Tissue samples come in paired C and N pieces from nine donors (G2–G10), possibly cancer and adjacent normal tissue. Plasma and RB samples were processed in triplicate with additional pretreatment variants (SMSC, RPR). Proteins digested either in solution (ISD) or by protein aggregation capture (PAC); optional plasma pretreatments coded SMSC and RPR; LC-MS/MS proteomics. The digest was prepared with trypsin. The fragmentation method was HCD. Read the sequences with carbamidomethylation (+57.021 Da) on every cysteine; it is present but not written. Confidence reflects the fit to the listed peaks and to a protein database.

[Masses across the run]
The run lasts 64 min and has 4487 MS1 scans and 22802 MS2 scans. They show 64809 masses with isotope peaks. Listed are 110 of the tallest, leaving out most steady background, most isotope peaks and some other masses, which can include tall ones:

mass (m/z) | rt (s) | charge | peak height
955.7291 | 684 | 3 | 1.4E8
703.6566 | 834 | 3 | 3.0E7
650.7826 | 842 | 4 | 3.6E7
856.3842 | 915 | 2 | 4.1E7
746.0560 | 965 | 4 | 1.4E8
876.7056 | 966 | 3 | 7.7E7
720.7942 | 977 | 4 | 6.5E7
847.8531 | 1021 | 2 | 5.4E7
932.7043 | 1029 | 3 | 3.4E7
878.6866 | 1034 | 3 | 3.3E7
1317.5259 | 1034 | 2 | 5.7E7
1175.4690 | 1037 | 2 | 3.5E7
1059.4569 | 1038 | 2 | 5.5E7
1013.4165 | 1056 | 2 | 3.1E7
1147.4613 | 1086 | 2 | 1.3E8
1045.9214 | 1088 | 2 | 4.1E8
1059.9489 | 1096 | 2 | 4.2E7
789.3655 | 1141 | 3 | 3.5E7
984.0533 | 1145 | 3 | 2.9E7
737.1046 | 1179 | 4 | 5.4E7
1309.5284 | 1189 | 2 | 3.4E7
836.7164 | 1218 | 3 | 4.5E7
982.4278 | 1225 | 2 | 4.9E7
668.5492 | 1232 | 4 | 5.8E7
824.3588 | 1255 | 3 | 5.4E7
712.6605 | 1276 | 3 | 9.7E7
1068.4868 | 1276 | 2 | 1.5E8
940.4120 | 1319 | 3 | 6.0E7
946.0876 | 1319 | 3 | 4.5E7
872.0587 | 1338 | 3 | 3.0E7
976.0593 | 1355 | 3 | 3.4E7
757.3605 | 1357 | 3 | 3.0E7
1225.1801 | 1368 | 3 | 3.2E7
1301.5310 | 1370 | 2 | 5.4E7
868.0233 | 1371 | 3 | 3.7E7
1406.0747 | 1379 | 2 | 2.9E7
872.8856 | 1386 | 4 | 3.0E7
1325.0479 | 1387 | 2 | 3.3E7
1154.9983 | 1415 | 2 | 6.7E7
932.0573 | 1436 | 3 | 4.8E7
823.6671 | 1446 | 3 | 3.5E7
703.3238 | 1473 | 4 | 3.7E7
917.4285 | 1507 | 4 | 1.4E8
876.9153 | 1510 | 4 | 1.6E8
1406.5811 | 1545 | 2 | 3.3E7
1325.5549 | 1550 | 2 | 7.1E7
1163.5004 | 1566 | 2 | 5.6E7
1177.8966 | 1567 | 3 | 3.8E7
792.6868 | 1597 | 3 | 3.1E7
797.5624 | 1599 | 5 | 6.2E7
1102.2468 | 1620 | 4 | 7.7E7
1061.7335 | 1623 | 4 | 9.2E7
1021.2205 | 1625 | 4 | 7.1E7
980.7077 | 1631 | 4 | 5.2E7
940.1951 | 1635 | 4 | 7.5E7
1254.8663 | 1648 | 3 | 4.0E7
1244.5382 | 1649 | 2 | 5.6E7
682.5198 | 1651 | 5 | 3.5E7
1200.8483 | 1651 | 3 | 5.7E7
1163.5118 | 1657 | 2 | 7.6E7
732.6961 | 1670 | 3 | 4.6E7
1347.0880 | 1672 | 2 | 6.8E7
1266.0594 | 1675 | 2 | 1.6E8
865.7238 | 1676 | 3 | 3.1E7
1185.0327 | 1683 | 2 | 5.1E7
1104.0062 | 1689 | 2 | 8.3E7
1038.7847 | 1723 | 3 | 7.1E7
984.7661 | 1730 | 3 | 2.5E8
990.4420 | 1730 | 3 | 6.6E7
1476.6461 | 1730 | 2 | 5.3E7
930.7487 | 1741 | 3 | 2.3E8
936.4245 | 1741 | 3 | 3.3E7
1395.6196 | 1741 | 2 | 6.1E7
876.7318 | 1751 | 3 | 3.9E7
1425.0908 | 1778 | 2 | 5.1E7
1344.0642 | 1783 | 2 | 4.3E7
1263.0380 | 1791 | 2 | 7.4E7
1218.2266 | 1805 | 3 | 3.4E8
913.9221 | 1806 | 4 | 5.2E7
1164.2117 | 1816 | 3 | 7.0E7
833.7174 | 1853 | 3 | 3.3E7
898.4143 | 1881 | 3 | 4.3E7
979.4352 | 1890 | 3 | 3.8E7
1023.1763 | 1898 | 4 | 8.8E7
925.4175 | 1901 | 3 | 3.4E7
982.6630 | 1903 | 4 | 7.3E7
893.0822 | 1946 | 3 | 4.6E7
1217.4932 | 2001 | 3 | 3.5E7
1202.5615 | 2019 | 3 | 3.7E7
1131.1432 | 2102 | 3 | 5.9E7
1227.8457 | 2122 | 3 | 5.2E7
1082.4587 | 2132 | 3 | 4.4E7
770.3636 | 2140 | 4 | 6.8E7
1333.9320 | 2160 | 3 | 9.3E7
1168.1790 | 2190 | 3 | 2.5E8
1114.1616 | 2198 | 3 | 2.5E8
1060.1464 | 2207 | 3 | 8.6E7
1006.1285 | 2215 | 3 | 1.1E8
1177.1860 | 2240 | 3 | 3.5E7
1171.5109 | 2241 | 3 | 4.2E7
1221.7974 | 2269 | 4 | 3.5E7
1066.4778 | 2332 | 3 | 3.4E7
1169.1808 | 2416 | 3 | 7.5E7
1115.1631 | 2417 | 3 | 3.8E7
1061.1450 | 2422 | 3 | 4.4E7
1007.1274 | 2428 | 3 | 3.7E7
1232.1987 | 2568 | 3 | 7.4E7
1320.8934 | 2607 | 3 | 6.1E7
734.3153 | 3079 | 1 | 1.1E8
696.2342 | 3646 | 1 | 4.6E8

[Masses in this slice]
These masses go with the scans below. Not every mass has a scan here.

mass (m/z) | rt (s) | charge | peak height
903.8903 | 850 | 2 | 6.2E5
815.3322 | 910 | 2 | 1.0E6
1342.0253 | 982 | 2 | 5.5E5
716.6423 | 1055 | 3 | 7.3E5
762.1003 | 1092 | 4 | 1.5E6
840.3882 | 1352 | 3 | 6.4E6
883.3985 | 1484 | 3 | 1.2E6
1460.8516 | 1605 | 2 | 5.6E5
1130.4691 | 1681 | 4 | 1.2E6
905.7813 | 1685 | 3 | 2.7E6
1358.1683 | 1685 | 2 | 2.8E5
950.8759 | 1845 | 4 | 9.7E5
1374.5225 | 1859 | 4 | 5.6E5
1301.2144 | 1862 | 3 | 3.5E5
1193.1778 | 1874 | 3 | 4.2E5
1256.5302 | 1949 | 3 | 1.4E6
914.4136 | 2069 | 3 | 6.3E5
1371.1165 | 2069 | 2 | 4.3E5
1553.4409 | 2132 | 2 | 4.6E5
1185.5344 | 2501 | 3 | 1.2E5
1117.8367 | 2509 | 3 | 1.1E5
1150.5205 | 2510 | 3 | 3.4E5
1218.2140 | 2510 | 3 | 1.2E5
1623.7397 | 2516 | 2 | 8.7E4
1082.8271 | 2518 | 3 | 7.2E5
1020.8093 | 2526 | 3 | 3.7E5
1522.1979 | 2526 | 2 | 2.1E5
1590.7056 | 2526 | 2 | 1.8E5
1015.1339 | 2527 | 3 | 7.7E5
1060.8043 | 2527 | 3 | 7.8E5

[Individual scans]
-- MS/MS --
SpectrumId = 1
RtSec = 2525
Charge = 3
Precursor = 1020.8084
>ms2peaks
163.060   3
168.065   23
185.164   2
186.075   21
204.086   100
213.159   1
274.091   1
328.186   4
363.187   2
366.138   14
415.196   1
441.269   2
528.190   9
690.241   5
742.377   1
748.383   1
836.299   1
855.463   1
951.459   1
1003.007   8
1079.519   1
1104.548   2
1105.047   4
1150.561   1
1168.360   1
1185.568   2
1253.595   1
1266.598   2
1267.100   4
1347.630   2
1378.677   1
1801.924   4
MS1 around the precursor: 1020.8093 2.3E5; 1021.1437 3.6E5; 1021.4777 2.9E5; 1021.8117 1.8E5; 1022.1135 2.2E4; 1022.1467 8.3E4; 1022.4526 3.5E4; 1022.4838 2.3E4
Candidate sequences:
1. VIDLWDLAQSANLTDK, glycosylated (about 1257 Da of glycan, composition uncertain), taking the precursor as the M+1 isotope peak [0.90]
Annotation:
ox HexNAc-2H2O	168.065
a2	185.164
ox HexNAc-H2O	186.075
ox HexNAc	204.086
b2	213.159
b3	328.186
y3	363.187
ox HexHexNAc	366.138
DLW internal	415.196
b4	441.269
ox Hex2HexNAc	528.190
b6	742.377
y7	748.383
b7	855.463
Y1^2+	1003.007
Y2^2+	1104.548
Y2^2+ iso1	1105.047
Y3^2+	1185.568
Y4^2+	1266.598
Y4^2+ iso1	1267.100
Y5^2+	1347.630
Y0	1801.924

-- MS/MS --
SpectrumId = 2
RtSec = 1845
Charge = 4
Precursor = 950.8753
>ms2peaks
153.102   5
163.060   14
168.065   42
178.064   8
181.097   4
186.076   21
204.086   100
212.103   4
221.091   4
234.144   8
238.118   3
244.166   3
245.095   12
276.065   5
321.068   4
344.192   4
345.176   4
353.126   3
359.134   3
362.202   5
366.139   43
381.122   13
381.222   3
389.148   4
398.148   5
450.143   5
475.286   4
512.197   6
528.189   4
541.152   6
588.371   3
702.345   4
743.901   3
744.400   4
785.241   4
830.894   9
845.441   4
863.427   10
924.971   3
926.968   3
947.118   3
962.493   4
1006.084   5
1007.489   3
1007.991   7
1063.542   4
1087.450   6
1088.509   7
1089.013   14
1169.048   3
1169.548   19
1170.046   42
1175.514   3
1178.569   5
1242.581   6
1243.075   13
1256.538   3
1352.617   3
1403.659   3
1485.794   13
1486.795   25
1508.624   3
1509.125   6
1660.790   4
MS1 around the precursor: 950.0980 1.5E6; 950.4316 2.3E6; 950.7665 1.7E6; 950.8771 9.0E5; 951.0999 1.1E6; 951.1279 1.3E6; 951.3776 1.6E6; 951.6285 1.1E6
Candidate sequences:
1. YGCCPM[Oxidation]PNATCCSDHLHCCPQDTVCDLIQSK [0.90]
Annotation:
b2	221.091
y2	234.144
y3-18	344.192
y3-17	345.176
a3	353.126
y3	362.202
b3	381.122
y4	475.286
b4	541.152
y5	588.371
y12^2+	702.345
b6	785.241
y7	863.427
y8	962.493
y25^3+	1006.084
y9	1063.542
y27^3+	1087.450
y10	1178.569
y25^2+	1508.624
y25^2+ iso1	1509.125

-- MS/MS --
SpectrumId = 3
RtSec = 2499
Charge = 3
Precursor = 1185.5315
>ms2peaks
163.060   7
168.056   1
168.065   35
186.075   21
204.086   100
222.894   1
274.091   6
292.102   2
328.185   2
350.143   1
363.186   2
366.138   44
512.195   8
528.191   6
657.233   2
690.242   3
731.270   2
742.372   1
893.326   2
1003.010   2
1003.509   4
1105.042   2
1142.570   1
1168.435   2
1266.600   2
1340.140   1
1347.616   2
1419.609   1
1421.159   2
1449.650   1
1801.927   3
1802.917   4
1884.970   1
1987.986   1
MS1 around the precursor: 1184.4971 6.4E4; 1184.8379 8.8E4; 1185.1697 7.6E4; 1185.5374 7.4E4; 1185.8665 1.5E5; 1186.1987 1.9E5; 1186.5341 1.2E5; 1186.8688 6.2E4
Candidate sequences:
1. VIDLWDLAQSANLTDK plus an N-glycan near 1753 Da; its composition is open [0.90]
Annotation:
ox HexNAc-2H2O	168.065
ox HexNAc-H2O	186.075
ox HexNAc	204.086
b3	328.185
y3	363.186
ox HexHexNAc	366.138
ox HexHexNAcFuc	512.195
ox Hex2HexNAc	528.191
b6	742.372
Y1^2+	1003.010
Y1^2+ iso1	1003.509
Y4^2+	1266.600
Y5^2+	1347.616
Y0	1801.927
Y0 iso1	1802.917

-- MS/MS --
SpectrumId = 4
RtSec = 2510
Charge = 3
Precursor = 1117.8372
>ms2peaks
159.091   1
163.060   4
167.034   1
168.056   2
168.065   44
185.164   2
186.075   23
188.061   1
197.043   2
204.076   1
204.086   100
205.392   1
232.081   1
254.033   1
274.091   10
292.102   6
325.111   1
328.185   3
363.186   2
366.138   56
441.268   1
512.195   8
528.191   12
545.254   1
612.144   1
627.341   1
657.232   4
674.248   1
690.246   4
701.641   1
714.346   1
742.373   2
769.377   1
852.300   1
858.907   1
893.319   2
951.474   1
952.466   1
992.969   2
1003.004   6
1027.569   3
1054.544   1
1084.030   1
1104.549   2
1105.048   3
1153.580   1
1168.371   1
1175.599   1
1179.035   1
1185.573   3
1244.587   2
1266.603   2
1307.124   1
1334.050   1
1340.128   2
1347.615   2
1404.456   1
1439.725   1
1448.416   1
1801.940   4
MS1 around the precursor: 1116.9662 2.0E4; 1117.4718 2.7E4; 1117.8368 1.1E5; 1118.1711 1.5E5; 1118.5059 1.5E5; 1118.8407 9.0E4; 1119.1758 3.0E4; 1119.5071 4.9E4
Candidate sequences:
1. VIDLWDLAQSANLTDK with an N-glycan of about 1550 Da, composition not settled [0.90]
Annotation:
imm(W)	159.091
ox HexNAc-2H2O	168.065
a2	185.164
ox HexNAc-H2O	186.075
ox HexNAc	204.086
b3	328.185
y3	363.186
ox HexHexNAc	366.138
b4	441.268
ox HexHexNAcFuc	512.195
ox Hex2HexNAc	528.191
b5	627.341
b6	742.373
Y1^2+	1003.004
b9	1054.544
Y2^2+	1104.549
Y2^2+ iso1	1105.048
y11	1175.599
Y3^2+	1185.573
Y4^2+	1266.603
Y5^2+	1347.615
b13	1439.725
Y0	1801.940

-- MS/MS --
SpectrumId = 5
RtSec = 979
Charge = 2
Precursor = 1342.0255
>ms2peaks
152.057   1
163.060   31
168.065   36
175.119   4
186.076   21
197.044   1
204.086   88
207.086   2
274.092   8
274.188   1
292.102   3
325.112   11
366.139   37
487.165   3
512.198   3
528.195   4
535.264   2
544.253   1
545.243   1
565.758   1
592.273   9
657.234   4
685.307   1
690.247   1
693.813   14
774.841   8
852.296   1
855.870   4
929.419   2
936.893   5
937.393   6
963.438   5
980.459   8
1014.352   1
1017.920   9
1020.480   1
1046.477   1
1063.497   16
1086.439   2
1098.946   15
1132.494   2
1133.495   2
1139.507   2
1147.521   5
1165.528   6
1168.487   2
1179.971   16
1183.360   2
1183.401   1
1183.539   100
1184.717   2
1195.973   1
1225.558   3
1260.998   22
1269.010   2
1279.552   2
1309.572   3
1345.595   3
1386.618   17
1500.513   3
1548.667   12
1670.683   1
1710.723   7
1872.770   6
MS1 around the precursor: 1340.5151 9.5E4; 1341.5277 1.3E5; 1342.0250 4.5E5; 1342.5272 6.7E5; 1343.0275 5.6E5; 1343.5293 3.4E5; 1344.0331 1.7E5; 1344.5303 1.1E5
Candidate sequences:
1. YPANCTVR with an N-glycan of about 1703 Da, composition not settled [0.90]
Annotation:
ox HexNAc-2H2O	168.065
y1	175.119
ox HexNAc-H2O	186.076
ox HexNAc	204.086
y2	274.188
ox HexHexNAc	366.139
ox Hex2HexNAc	528.195
y4	535.264
Y1^2+	592.273
b6-17	690.247
Y2^2+	693.813
Y3^2+	774.841
Y4^2+	855.870
Y5^2+	936.893
Y5^2+ iso1	937.393
Y0	980.459
Y1	1183.539
Y2	1386.618
Y3	1548.667
Y4	1710.723
Y5	1872.770

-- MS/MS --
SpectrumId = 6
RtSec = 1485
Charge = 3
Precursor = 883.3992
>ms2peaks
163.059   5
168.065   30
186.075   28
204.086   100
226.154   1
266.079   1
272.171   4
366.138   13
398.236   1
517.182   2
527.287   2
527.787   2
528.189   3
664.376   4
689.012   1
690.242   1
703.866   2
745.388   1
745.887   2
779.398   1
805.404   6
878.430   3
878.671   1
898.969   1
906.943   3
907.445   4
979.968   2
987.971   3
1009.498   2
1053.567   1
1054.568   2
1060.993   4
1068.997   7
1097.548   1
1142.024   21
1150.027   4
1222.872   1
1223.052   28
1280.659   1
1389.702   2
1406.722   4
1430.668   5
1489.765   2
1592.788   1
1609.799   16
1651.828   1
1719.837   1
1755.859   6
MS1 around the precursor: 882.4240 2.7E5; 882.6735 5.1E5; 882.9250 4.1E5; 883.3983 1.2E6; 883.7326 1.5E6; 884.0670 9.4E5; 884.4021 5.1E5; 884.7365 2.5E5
Candidate sequences:
1. GLN[Glycan:HexNAc3Hex3Fuc1]LTEDTYKPR [0.90]
Annotation:
ox HexNAc-2H2O	168.065
ox HexNAc-H2O	186.075
ox HexNAc	204.086
KP internal	226.154
y2	272.171
ox HexHexNAc	366.138
b4	398.236
ox Hex2HexNAc	528.189
y5	664.376
Y0^2+	703.866
y6	779.398
Y1^2+	805.404
Y1+Fuc^2+	878.430
Y2^2+	906.943
Y2^2+ iso1	907.445
Y2+Fuc^2+	979.968
Y3^2+	987.971
y8	1009.498
Y4^2+	1068.997
Y5^2+	1150.027
Y0	1406.722
Y1	1609.799
Y1+Fuc	1755.859

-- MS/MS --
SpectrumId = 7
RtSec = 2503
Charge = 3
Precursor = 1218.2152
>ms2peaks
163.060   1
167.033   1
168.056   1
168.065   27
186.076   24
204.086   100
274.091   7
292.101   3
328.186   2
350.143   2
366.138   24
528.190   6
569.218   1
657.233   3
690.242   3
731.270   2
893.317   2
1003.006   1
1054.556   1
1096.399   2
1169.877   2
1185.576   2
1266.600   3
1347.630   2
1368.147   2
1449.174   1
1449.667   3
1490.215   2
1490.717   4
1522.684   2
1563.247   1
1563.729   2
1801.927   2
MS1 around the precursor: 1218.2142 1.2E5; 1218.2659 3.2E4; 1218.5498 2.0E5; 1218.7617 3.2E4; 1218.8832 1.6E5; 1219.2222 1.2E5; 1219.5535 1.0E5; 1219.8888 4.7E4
Candidate sequences: none found

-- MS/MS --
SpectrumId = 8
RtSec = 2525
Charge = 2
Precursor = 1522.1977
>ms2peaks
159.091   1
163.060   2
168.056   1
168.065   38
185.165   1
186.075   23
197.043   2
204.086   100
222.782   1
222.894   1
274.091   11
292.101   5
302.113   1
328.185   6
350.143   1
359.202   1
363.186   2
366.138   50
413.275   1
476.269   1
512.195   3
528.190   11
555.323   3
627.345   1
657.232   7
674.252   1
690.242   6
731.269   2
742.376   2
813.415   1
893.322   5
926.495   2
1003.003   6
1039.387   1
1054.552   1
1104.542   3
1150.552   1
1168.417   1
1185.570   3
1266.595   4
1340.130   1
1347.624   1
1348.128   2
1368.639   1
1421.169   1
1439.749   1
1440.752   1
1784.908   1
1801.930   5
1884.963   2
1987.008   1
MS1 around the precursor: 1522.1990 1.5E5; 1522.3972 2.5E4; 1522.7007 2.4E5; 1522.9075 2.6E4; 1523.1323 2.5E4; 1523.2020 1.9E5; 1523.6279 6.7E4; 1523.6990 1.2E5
Candidate sequences:
1. VIDLWDLAQSANLTDK plus an N-glycan near 1241 Da; its composition is open [0.90]
Annotation:
imm(W)	159.091
ox HexNAc-2H2O	168.065
a2	185.165
ox HexNAc-H2O	186.075
ox HexNAc	204.086
WD internal	302.113
b3	328.185
y3	363.186
ox HexHexNAc	366.138
y4	476.269
ox HexHexNAcFuc	512.195
ox Hex2HexNAc	528.190
b5	627.345
b6	742.376
b8	926.495
Y1^2+	1003.003
b9	1054.552
Y2^2+	1104.542
Y3^2+	1185.570
Y4^2+	1266.595
Y5^2+	1347.624
Y5^2+ iso1	1348.128
b13	1439.749
b13 iso1	1440.752
Y0	1801.930

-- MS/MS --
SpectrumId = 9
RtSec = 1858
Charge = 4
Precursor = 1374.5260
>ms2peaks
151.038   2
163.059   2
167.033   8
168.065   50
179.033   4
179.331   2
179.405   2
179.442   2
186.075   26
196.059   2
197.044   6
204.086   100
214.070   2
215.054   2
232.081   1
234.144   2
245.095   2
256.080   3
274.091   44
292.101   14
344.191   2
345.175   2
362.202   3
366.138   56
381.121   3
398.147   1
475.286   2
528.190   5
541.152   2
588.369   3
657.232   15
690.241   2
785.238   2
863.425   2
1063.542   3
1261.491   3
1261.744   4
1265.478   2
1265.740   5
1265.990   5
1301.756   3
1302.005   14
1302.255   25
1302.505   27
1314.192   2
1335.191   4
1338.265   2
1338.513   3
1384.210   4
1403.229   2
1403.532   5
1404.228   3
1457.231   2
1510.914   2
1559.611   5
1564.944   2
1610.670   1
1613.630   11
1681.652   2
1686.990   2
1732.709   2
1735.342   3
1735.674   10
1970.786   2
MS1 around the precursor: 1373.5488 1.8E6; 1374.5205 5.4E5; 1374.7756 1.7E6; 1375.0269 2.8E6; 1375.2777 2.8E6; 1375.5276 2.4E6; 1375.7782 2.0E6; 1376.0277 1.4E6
Candidate sequences:
1. YGCCPM[Oxidation]PN[Glycan:HexNAc3Hex4Fuc1NeuAc1]ATCCSDHLHCCPQDTVCDLIQSK [0.90]
Annotation:
ox HexNAc-2H2O	168.065
ox HexNAc-H2O	186.075
ox HexNAc	204.086
y2	234.144
PM[Oxidation] internal	245.095
ox NeuAc-H2O	274.091
ox NeuAc	292.101
y3-18	344.191
y3-17	345.175
y3	362.202
ox HexHexNAc	366.138
b3	381.121
y4	475.286
ox Hex2HexNAc	528.190
b4	541.152
y5	588.369
ox HexHexNAcNeuAc	657.232
b6	785.238
y7	863.425
y9	1063.542
Y1^3+	1335.191
Y4^3+	1510.914
Y5^3+	1564.944

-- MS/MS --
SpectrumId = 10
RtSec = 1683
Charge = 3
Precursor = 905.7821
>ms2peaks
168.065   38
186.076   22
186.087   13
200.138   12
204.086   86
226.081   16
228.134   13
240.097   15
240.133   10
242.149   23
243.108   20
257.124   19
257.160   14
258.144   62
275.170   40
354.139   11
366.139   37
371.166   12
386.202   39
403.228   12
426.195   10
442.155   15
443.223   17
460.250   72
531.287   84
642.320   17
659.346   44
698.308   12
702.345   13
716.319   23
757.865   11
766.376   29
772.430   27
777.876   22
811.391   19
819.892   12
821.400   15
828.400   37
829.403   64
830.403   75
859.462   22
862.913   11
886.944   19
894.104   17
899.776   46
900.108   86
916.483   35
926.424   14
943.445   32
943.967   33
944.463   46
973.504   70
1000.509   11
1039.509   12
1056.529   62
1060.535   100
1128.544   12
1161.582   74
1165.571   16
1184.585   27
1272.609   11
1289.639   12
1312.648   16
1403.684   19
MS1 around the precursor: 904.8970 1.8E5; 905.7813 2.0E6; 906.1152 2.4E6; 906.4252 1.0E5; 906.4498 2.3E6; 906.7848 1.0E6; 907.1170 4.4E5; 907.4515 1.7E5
Candidate sequences:
1. SGLQGSDALNIQQNQTSGGSLQAGQQK [0.99]
Annotation:
QG internal	186.087
LN-28 internal	200.138
LN internal	228.134
b3-18	240.133
LQ internal	242.149
QN internal	243.108
QQ internal	257.124
y2-18	257.160
b3	258.144
y2	275.170
QQN internal	371.166
b4	386.202
y3	403.228
b5-17	426.195
b5	443.223
y4	460.250
y5	531.287
y6-17	642.320
y6	659.346
b8-18	698.308
y14^2+	702.345
b8	716.319
y15-17^2+	757.865
y15^2+	766.376
y7	772.430
b9-18	811.391
y16-18^2+	821.400
b9	829.403
y16^2+	830.403
y8	859.462
y17^2+	886.944
p-18^3+	899.776
p-17^3+	900.108
y9	916.483
b10-17	926.424
b10	943.445
y18^2+	943.967
y18^2+ iso1	944.463
y10	973.504
y19^2+	1000.509
b11-17	1039.509
b11	1056.529
y11	1060.535
y22-17^2+	1128.544
y12	1161.582
y23^2+	1165.571
b12	1184.585
y13-17	1272.609
y13	1289.639
b13	1312.648
y14	1403.684

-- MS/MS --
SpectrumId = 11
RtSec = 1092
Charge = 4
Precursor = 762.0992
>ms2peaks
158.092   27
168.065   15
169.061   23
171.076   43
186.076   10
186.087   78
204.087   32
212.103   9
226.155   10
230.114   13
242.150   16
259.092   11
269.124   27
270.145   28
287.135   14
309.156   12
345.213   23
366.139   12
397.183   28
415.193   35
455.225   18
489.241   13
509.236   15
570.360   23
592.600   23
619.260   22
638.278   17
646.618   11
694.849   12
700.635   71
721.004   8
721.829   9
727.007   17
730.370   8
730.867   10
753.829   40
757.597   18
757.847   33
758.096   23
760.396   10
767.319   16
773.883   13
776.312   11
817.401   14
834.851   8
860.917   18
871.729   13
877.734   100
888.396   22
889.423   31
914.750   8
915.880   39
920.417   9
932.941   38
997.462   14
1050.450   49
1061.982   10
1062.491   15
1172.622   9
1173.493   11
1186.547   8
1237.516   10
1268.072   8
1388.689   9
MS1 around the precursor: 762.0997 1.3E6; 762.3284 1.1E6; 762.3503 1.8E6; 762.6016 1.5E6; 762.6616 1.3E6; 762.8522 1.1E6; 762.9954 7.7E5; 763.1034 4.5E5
Candidate sequences:
1. NATQPPNAEEESGSSSASEEEDTKPKPTK [0.99]
Annotation:
a2	158.092
b2-17	169.061
b2	186.087
PN internal	212.103
KP internal	226.155
TQ internal	230.114
EE internal	259.092
b3-18	269.124
b3	287.135
PPN internal	309.156
y3	345.213
b4-18	397.183
b4	415.193
PPNAE internal	509.236
y5	570.360
PPNAEE internal	638.278
y12^2+	694.849
y13^2+	730.370
y13^2+ iso1	730.867
p-18^4+	757.597
p-17^4+	757.847
p-17^4+ iso1	758.096
y14^2+	773.883
y15^2+	817.401
y16^2+	860.917
y25^3+	877.734
y17^2+	889.423
y26^3+	920.417
y18^2+	932.941
y19^2+	997.462
y20^2+	1061.982
y20^2+ iso1	1062.491
y10	1172.622
y12	1388.689

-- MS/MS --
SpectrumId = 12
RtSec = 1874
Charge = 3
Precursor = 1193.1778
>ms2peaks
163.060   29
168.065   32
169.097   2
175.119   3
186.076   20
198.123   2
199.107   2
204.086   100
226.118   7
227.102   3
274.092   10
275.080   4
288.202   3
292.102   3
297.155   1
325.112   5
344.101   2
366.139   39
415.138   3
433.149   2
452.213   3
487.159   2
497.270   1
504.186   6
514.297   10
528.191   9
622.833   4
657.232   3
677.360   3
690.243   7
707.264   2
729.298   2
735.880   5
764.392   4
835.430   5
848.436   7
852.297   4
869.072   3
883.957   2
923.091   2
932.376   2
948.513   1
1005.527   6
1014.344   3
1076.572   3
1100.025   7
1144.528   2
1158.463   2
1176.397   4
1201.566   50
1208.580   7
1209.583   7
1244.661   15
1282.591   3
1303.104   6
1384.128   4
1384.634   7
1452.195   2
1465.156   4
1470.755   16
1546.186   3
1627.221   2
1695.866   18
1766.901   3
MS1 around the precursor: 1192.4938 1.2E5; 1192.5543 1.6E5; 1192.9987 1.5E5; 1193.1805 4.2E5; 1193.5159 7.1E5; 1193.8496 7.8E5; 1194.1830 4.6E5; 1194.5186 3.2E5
Candidate sequences:
1. NCSAAPQPEPAAGLASYPELR carrying about 1378 Da of N-glycan of unsettled composition [0.90]
Annotation:
ox HexNAc-2H2O	168.065
AP internal	169.097
y1	175.119
ox HexNAc-H2O	186.076
PQ-28 internal	198.123
PE-28 internal	199.107
ox HexNAc	204.086
PQ internal	226.118
PE internal	227.102
b2	275.080
y2	288.202
APQ internal	297.155
b3-18	344.101
ox HexHexNAc	366.139
b4-18	415.138
b4	433.149
PQPE internal	452.213
b5-17	487.159
y4-17	497.270
b5	504.186
y4	514.297
ox Hex2HexNAc	528.191
y12^2+	622.833
y5	677.360
b7	729.298
y14^2+	735.880
y6	764.392
y7	835.430
y16^2+	848.436
Y2^3+	869.072
y17^2+	883.957
Y3^3+	923.091
y8	948.513
y9	1005.527
y10	1076.572
Y0^2+	1100.025
Y1^2+	1201.566
y12	1244.661
Y2^2+	1303.104
Y3^2+	1384.128
Y3^2+ iso1	1384.634
Y4^2+	1465.156
y14	1470.755
Y5^2+	1546.186
y16	1695.866
y17	1766.901

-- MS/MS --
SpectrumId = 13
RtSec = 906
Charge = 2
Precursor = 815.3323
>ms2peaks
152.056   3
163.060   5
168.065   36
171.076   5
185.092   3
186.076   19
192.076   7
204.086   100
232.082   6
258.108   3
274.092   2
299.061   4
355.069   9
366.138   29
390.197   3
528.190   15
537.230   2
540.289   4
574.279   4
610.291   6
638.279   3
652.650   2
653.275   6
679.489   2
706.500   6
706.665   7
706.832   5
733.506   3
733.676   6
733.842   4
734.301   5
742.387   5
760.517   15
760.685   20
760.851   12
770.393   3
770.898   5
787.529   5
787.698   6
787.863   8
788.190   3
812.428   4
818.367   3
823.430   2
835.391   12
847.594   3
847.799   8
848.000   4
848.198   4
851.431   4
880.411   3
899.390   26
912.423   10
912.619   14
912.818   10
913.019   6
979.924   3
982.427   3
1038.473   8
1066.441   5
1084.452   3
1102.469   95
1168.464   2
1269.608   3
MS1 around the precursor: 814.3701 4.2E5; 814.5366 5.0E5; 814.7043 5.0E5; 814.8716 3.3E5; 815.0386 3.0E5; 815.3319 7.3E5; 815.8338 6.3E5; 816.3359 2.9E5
Candidate sequences:
1. N[Glycan:HexNAc2Hex2]FTM[Oxidation]NEK [0.90]
Annotation:
ox HexNAc-2H2O	168.065
ox HexNAc-H2O	186.076
ox HexNAc	204.086
ox HexHexNAc	366.138
y3	390.197
ox Hex2HexNAc	528.190
y4	537.230
y5-64	574.279
y5	638.279
Y2^2+	653.275
Y3^2+	734.301
Y0	899.390
Y1	1102.469

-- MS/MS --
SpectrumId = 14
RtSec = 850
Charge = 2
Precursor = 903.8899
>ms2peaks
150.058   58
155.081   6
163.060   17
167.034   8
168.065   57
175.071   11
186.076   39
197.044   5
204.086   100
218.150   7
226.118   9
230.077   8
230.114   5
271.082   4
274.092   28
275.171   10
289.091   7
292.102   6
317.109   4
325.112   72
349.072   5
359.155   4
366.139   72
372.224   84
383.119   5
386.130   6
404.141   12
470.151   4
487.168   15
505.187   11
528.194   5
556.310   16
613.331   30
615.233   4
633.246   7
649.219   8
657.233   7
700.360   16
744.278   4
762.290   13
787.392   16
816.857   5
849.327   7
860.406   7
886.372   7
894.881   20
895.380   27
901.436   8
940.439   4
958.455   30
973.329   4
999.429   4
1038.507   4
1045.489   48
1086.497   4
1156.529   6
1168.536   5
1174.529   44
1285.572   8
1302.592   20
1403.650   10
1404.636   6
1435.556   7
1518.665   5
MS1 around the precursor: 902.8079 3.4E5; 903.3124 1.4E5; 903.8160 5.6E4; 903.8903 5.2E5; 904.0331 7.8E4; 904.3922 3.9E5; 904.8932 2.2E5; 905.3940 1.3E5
Candidate sequences:
1. SSNDTQESGNSSGPSPGAK [0.99]
Annotation:
GP internal	155.081
b2	175.071
y2	218.150
PGA internal	226.118
ND internal	230.077
TQ internal	230.114
y3	275.171
SND internal	317.109
TQE internal	359.155
y4	372.224
b4-18	386.130
b4	404.141
b5	505.187
y6	556.310
y7	613.331
b6-18	615.233
b6	633.246
y8	700.360
b7-18	744.278
b7	762.290
y9	787.392
y17^2+	816.857
b8	849.327
p-18^2+	894.881
p-17^2+	895.380
y10	901.436
y11-18	940.439
y11	958.455
y12	1045.489
y13-18	1156.529
y13	1174.529
y14-17	1285.572
y14	1302.592
y15	1403.650
b15	1435.556
y16	1518.665

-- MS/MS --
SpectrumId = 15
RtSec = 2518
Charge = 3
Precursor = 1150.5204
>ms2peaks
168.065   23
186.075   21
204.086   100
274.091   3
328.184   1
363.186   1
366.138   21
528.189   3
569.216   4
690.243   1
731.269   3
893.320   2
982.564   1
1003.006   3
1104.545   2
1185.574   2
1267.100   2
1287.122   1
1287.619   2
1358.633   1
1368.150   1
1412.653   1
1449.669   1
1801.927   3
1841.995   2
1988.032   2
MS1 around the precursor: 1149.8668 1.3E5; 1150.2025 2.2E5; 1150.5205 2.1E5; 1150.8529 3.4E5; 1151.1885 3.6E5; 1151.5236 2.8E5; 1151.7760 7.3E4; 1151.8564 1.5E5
Candidate sequences: unknown

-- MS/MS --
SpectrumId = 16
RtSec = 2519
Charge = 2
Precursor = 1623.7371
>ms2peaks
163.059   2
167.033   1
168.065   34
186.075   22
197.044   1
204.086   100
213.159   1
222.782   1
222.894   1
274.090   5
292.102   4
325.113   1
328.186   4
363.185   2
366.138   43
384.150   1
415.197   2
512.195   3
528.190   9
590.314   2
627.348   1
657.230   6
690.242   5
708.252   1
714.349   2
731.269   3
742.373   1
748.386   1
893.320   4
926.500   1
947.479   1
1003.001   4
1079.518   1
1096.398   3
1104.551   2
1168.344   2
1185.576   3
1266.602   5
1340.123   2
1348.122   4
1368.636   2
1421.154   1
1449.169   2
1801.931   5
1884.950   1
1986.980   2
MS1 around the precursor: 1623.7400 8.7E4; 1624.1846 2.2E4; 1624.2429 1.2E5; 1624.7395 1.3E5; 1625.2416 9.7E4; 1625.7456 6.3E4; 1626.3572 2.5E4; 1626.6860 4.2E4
Candidate sequences:
1. VIDLWDLAQSANLTDK plus an N-glycan near 1445 Da; its composition is open [0.90]
Annotation:
ox HexNAc-2H2O	168.065
ox HexNAc-H2O	186.075
ox HexNAc	204.086
b2	213.159
b3	328.186
y3	363.185
ox HexHexNAc	366.138
DLW internal	415.197
ox HexHexNAcFuc	512.195
ox Hex2HexNAc	528.190
y5	590.314
b5	627.348
b6	742.373
y7	748.386
b8	926.500
y9	947.479
Y1^2+	1003.001
Y2^2+	1104.551
Y3^2+	1185.576
Y4^2+	1266.602
Y0	1801.931

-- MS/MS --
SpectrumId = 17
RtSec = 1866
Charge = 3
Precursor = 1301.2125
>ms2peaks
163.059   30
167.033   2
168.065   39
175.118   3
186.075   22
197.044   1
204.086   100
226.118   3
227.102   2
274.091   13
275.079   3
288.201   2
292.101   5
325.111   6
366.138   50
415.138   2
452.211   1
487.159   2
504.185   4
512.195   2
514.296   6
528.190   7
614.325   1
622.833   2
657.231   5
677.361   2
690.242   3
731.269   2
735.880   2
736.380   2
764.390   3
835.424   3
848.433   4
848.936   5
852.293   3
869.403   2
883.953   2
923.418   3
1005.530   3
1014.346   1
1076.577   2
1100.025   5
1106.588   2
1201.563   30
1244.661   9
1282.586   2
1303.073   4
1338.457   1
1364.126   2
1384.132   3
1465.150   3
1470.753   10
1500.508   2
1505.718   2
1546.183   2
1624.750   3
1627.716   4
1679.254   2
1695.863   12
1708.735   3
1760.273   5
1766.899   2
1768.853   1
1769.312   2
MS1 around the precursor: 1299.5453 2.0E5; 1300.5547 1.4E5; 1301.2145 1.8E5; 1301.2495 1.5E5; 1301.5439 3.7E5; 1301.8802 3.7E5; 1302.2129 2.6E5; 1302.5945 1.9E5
Candidate sequences:
1. NCSAAPQPEPAAGLASYPELR, glycosylated (about 1703 Da of glycan, composition uncertain) [0.90]
Annotation:
ox HexNAc-2H2O	168.065
y1	175.118
ox HexNAc-H2O	186.075
ox HexNAc	204.086
PQ internal	226.118
PE internal	227.102
b2	275.079
y2	288.201
ox HexHexNAc	366.138
b4-18	415.138
PQPE internal	452.211
b5-17	487.159
b5	504.185
y4	514.296
ox Hex2HexNAc	528.190
y12-17^2+	614.325
y12^2+	622.833
y5	677.361
y14^2+	735.880
y14^2+ iso1	736.380
y6	764.390
y7	835.424
y16^2+	848.433
y16^2+ iso1	848.936
y17^2+	883.953
y9	1005.530
y10	1076.577
Y0^2+	1100.025
Y1^2+	1201.563
y12	1244.661
Y3^2+	1384.132
Y4^2+	1465.150
y14	1470.753
Y5^2+	1546.183
y16	1695.863
y17	1766.899

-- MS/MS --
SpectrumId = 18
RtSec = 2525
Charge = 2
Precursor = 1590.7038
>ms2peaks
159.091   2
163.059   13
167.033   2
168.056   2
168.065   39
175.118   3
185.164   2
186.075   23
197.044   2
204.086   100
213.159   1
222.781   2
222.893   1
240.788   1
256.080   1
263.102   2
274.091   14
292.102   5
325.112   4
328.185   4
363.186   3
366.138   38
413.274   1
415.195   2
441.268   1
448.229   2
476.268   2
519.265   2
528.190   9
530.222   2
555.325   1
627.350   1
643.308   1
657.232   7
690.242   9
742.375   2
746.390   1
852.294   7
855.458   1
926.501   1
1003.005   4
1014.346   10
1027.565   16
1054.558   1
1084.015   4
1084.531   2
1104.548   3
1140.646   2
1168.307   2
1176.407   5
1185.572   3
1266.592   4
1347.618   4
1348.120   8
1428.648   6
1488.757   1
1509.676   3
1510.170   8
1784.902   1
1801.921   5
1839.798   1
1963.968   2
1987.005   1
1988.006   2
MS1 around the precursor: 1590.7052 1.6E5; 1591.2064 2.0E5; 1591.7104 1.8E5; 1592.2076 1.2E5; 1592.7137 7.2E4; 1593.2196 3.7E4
Candidate sequences:
1. VIDLWDLAQSANLTDK plus an N-glycan near 1378 Da; its composition is open [0.90]
Annotation:
imm(W)	159.091
ox HexNAc-2H2O	168.065
a2	185.164
ox HexNAc-H2O	186.075
ox HexNAc	204.086
b2	213.159
b3	328.185
y3	363.186
ox HexHexNAc	366.138
a4	413.274
DLW internal	415.195
b4	441.268
y4	476.268
ox Hex2HexNAc	528.190
DLWD internal	530.222
b5	627.350
b6	742.375
b7	855.458
b8	926.501
Y1^2+	1003.005
b9	1054.558
Y2^2+	1104.548
Y3^2+	1185.572
Y4^2+	1266.592
Y5^2+	1347.618
Y5^2+ iso1	1348.120
Y0	1801.921

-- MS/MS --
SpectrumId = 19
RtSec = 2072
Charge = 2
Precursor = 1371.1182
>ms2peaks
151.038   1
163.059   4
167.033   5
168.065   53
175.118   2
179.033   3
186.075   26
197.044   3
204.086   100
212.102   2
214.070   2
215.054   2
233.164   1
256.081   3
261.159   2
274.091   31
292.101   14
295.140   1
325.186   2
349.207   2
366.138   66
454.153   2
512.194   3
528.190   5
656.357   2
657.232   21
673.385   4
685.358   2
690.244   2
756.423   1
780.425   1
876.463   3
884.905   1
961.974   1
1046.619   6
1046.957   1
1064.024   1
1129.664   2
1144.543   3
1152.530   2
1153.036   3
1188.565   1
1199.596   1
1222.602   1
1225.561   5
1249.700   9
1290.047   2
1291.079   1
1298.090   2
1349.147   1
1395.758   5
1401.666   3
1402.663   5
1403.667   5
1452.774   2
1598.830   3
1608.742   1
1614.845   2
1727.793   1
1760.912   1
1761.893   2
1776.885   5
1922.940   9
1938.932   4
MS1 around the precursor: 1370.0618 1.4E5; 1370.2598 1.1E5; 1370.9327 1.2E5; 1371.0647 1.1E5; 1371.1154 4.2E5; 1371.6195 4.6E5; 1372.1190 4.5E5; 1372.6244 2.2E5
Candidate sequences:
1. LFIPN[Glycan:HexNAc3Hex4Fuc1NeuAc1]ITTK [0.90]
Annotation:
ox HexNAc-2H2O	168.065
ox HexNAc-H2O	186.075
ox HexNAc	204.086
PN internal	212.102
a2	233.164
b2	261.159
ox NeuAc-H2O	274.091
ox NeuAc	292.101
IPN internal	325.186
y3	349.207
ox HexHexNAc	366.138
ox HexHexNAcFuc	512.194
ox Hex2HexNAc	528.190
y6-17	656.357
ox HexHexNAcNeuAc	657.232
y6	673.385
Y0	1046.619
Y1	1249.700
Y1+Fuc	1395.758
Y2	1452.774
Y2+Fuc	1598.830
Y3	1614.845
Y4	1776.885
Y5	1938.932

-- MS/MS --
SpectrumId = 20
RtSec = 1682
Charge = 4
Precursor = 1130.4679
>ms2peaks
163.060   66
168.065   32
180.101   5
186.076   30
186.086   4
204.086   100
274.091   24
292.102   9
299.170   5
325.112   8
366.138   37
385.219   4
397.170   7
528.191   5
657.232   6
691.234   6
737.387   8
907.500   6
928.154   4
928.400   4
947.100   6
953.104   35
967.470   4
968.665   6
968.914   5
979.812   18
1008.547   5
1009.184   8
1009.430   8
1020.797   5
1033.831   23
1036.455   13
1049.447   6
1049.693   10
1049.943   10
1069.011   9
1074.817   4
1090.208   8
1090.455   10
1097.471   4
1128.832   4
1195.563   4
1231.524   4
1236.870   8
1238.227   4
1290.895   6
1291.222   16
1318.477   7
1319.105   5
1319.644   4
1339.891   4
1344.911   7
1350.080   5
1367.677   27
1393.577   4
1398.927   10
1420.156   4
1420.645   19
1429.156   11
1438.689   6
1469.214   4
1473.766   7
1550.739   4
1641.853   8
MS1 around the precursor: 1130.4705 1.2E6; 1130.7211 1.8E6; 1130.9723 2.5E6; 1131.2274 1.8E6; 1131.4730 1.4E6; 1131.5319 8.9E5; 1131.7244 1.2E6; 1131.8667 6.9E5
Candidate sequences:
1. QGIDFCPGQNVSGVTTHNLEDHTK, glycosylated (about 1865 Da of glycan, composition uncertain) [0.90]
Annotation:
ox HexNAc-2H2O	168.065
ox HexNAc-H2O	186.076
b2	186.086
ox HexNAc	204.086
b3	299.170
ox HexHexNAc	366.138
y3	385.219
b4-17	397.170
ox Hex2HexNAc	528.191
Y1^3+	953.104
y18^2+	967.470
Y2^3+	1020.797
Y3^3+	1074.817
Y4^3+	1128.832
y10	1195.563
Y1^2+	1429.156
y13	1438.689

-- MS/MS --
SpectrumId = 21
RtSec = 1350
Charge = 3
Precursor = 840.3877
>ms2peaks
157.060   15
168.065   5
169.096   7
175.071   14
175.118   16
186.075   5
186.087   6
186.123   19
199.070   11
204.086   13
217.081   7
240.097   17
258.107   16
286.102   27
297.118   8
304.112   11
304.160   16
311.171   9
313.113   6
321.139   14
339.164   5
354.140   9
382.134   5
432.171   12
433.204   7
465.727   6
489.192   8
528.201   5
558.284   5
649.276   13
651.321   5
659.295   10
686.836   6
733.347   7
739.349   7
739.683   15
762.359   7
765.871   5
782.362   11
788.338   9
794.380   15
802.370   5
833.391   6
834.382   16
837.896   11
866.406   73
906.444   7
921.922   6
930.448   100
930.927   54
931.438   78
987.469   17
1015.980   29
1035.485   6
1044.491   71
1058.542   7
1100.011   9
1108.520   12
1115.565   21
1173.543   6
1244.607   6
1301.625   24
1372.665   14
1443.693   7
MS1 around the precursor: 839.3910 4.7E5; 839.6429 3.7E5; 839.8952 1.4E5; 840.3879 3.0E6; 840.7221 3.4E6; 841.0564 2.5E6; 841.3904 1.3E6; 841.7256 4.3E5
Candidate sequences:
1. SSEQGGLEGSGSAAGEGKPALSEEER [0.99]
Annotation:
b2-18	157.060
PA internal	169.096
b2	175.071
y1	175.118
QG internal	186.087
GK internal	186.123
SE-18 internal	199.070
SE internal	217.081
EQ-18 internal	240.097
EQ internal	258.107
b3-18	286.102
b3	304.112
y2	304.160
b4	432.171
y3	433.204
y8^2+	465.727
b5	489.192
b6-18	528.201
y10^2+	558.284
y5	649.276
y12^2+	651.321
b7	659.295
y13^2+	686.836
y23^3+	739.349
y23^3+ iso1	739.683
y6	762.359
y15^2+	765.871
y24^3+	782.362
b8	788.338
y16^2+	794.380
y7	833.391
p-18^3+	834.382
y17^2+	837.896
y18^2+	866.406
y19-18^2+	921.922
y8	930.448
y19^2+	930.927
y20^2+	987.469
y21^2+	1015.980
y22^2+	1044.491
y9	1058.542
y23-17^2+	1100.011
y10	1115.565
y11	1244.607
y12	1301.625
y13	1372.665
y14	1443.693

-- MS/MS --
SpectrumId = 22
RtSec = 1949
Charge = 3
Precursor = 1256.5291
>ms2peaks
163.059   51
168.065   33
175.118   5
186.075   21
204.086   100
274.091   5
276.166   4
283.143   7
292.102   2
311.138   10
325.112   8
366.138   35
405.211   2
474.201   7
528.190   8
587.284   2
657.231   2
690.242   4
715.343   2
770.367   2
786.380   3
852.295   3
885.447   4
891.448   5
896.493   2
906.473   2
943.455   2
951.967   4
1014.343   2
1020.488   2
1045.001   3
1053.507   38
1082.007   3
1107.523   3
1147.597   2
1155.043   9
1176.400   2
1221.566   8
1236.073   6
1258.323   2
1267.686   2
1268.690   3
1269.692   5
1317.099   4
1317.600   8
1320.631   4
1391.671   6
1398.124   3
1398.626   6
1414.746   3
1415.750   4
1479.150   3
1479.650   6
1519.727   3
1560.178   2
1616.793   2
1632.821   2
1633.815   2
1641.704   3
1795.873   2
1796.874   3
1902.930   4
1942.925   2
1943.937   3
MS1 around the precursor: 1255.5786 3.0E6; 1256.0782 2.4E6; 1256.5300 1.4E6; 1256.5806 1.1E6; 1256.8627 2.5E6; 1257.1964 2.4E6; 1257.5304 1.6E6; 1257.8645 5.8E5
Candidate sequences:
1. YFYLQAVNSEGQNLTR with an N-glycan of about 1865 Da, composition not settled [0.90]
Annotation:
ox HexNAc-2H2O	168.065
y1	175.118
ox HexNAc-H2O	186.075
ox HexNAc	204.086
y2	276.166
a2	283.143
b2	311.138
ox HexHexNAc	366.138
YLQ internal	405.211
b3	474.201
ox Hex2HexNAc	528.190
b4	587.284
b5	715.343
Y2^3+	770.367
b6	786.380
b7	885.447
Y0^2+	951.967
Y1^2+	1053.507
Y2^2+	1155.043
Y3^2+	1236.073
Y4^2+	1317.099
Y4^2+ iso1	1317.600
Y5^2+	1398.124
Y5^2+ iso1	1398.626
Y0	1902.930

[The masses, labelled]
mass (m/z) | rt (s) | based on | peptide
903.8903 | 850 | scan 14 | SSNDTQESGNSSGPSPGAK
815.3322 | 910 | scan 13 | N[Glycan:HexNAc2Hex2]FTM[Oxidation]NEK
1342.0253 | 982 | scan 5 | YPANCTVR plus an N-glycan near 1703 Da; its composition is open
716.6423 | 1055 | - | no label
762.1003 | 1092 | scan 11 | NATQPPNAEEESGSSSASEEEDTKPKPTK
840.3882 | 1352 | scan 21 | SSEQGGLEGSGSAAGEGKPALSEEER
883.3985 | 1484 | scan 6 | GLN[Glycan:HexNAc3Hex3Fuc1]LTEDTYKPR
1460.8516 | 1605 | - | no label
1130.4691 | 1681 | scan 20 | QGIDFCPGQNVSGVTTHNLEDHTK plus an N-glycan near 1865 Da; its composition is open
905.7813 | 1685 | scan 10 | SGLQGSDALNIQQNQTSGGSLQAGQQK
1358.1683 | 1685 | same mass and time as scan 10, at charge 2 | SGLQGSDALNIQQNQTSGGSLQAGQQK
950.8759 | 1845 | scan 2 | YGCCPM[Oxidation]PNATCCSDHLHCCPQDTVCDLIQSK
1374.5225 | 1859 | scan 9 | YGCCPM[Oxidation]PN[Glycan:HexNAc3Hex4Fuc1NeuAc1]ATCCSDHLHCCPQDTVCDLIQSK
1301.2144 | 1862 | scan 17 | NCSAAPQPEPAAGLASYPELR carrying about 1703 Da of N-glycan of unsettled composition
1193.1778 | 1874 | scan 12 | NCSAAPQPEPAAGLASYPELR plus an N-glycan near 1378 Da; its composition is open
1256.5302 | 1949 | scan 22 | YFYLQAVNSEGQNLTR, glycosylated (about 1865 Da of glycan, composition uncertain)
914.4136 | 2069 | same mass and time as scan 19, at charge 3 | LFIPN[Glycan:HexNAc3Hex4Fuc1NeuAc1]ITTK
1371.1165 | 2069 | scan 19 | LFIPN[Glycan:HexNAc3Hex4Fuc1NeuAc1]ITTK
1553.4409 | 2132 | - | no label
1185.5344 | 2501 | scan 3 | VIDLWDLAQSANLTDK carrying about 1753 Da of N-glycan of unsettled composition
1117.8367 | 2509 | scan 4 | VIDLWDLAQSANLTDK plus an N-glycan near 1550 Da; its composition is open
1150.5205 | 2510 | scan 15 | no label
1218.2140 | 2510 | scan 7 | no label
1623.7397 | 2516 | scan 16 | VIDLWDLAQSANLTDK with an N-glycan of about 1445 Da, composition not settled
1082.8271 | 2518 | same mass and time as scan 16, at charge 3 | VIDLWDLAQSANLTDK with an N-glycan of about 1445 Da, composition not settled
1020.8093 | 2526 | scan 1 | VIDLWDLAQSANLTDK carrying about 1257 Da of N-glycan of unsettled composition, taking the precursor as the M+1 isotope peak
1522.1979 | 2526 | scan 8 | VIDLWDLAQSANLTDK carrying about 1241 Da of N-glycan of unsettled composition
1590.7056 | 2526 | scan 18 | VIDLWDLAQSANLTDK with an N-glycan of about 1378 Da, composition not settled
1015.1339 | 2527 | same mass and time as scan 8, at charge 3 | VIDLWDLAQSANLTDK with an N-glycan of about 1241 Da, composition not settled
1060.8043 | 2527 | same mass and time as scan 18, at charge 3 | VIDLWDLAQSANLTDK carrying about 1378 Da of N-glycan of unsettled composition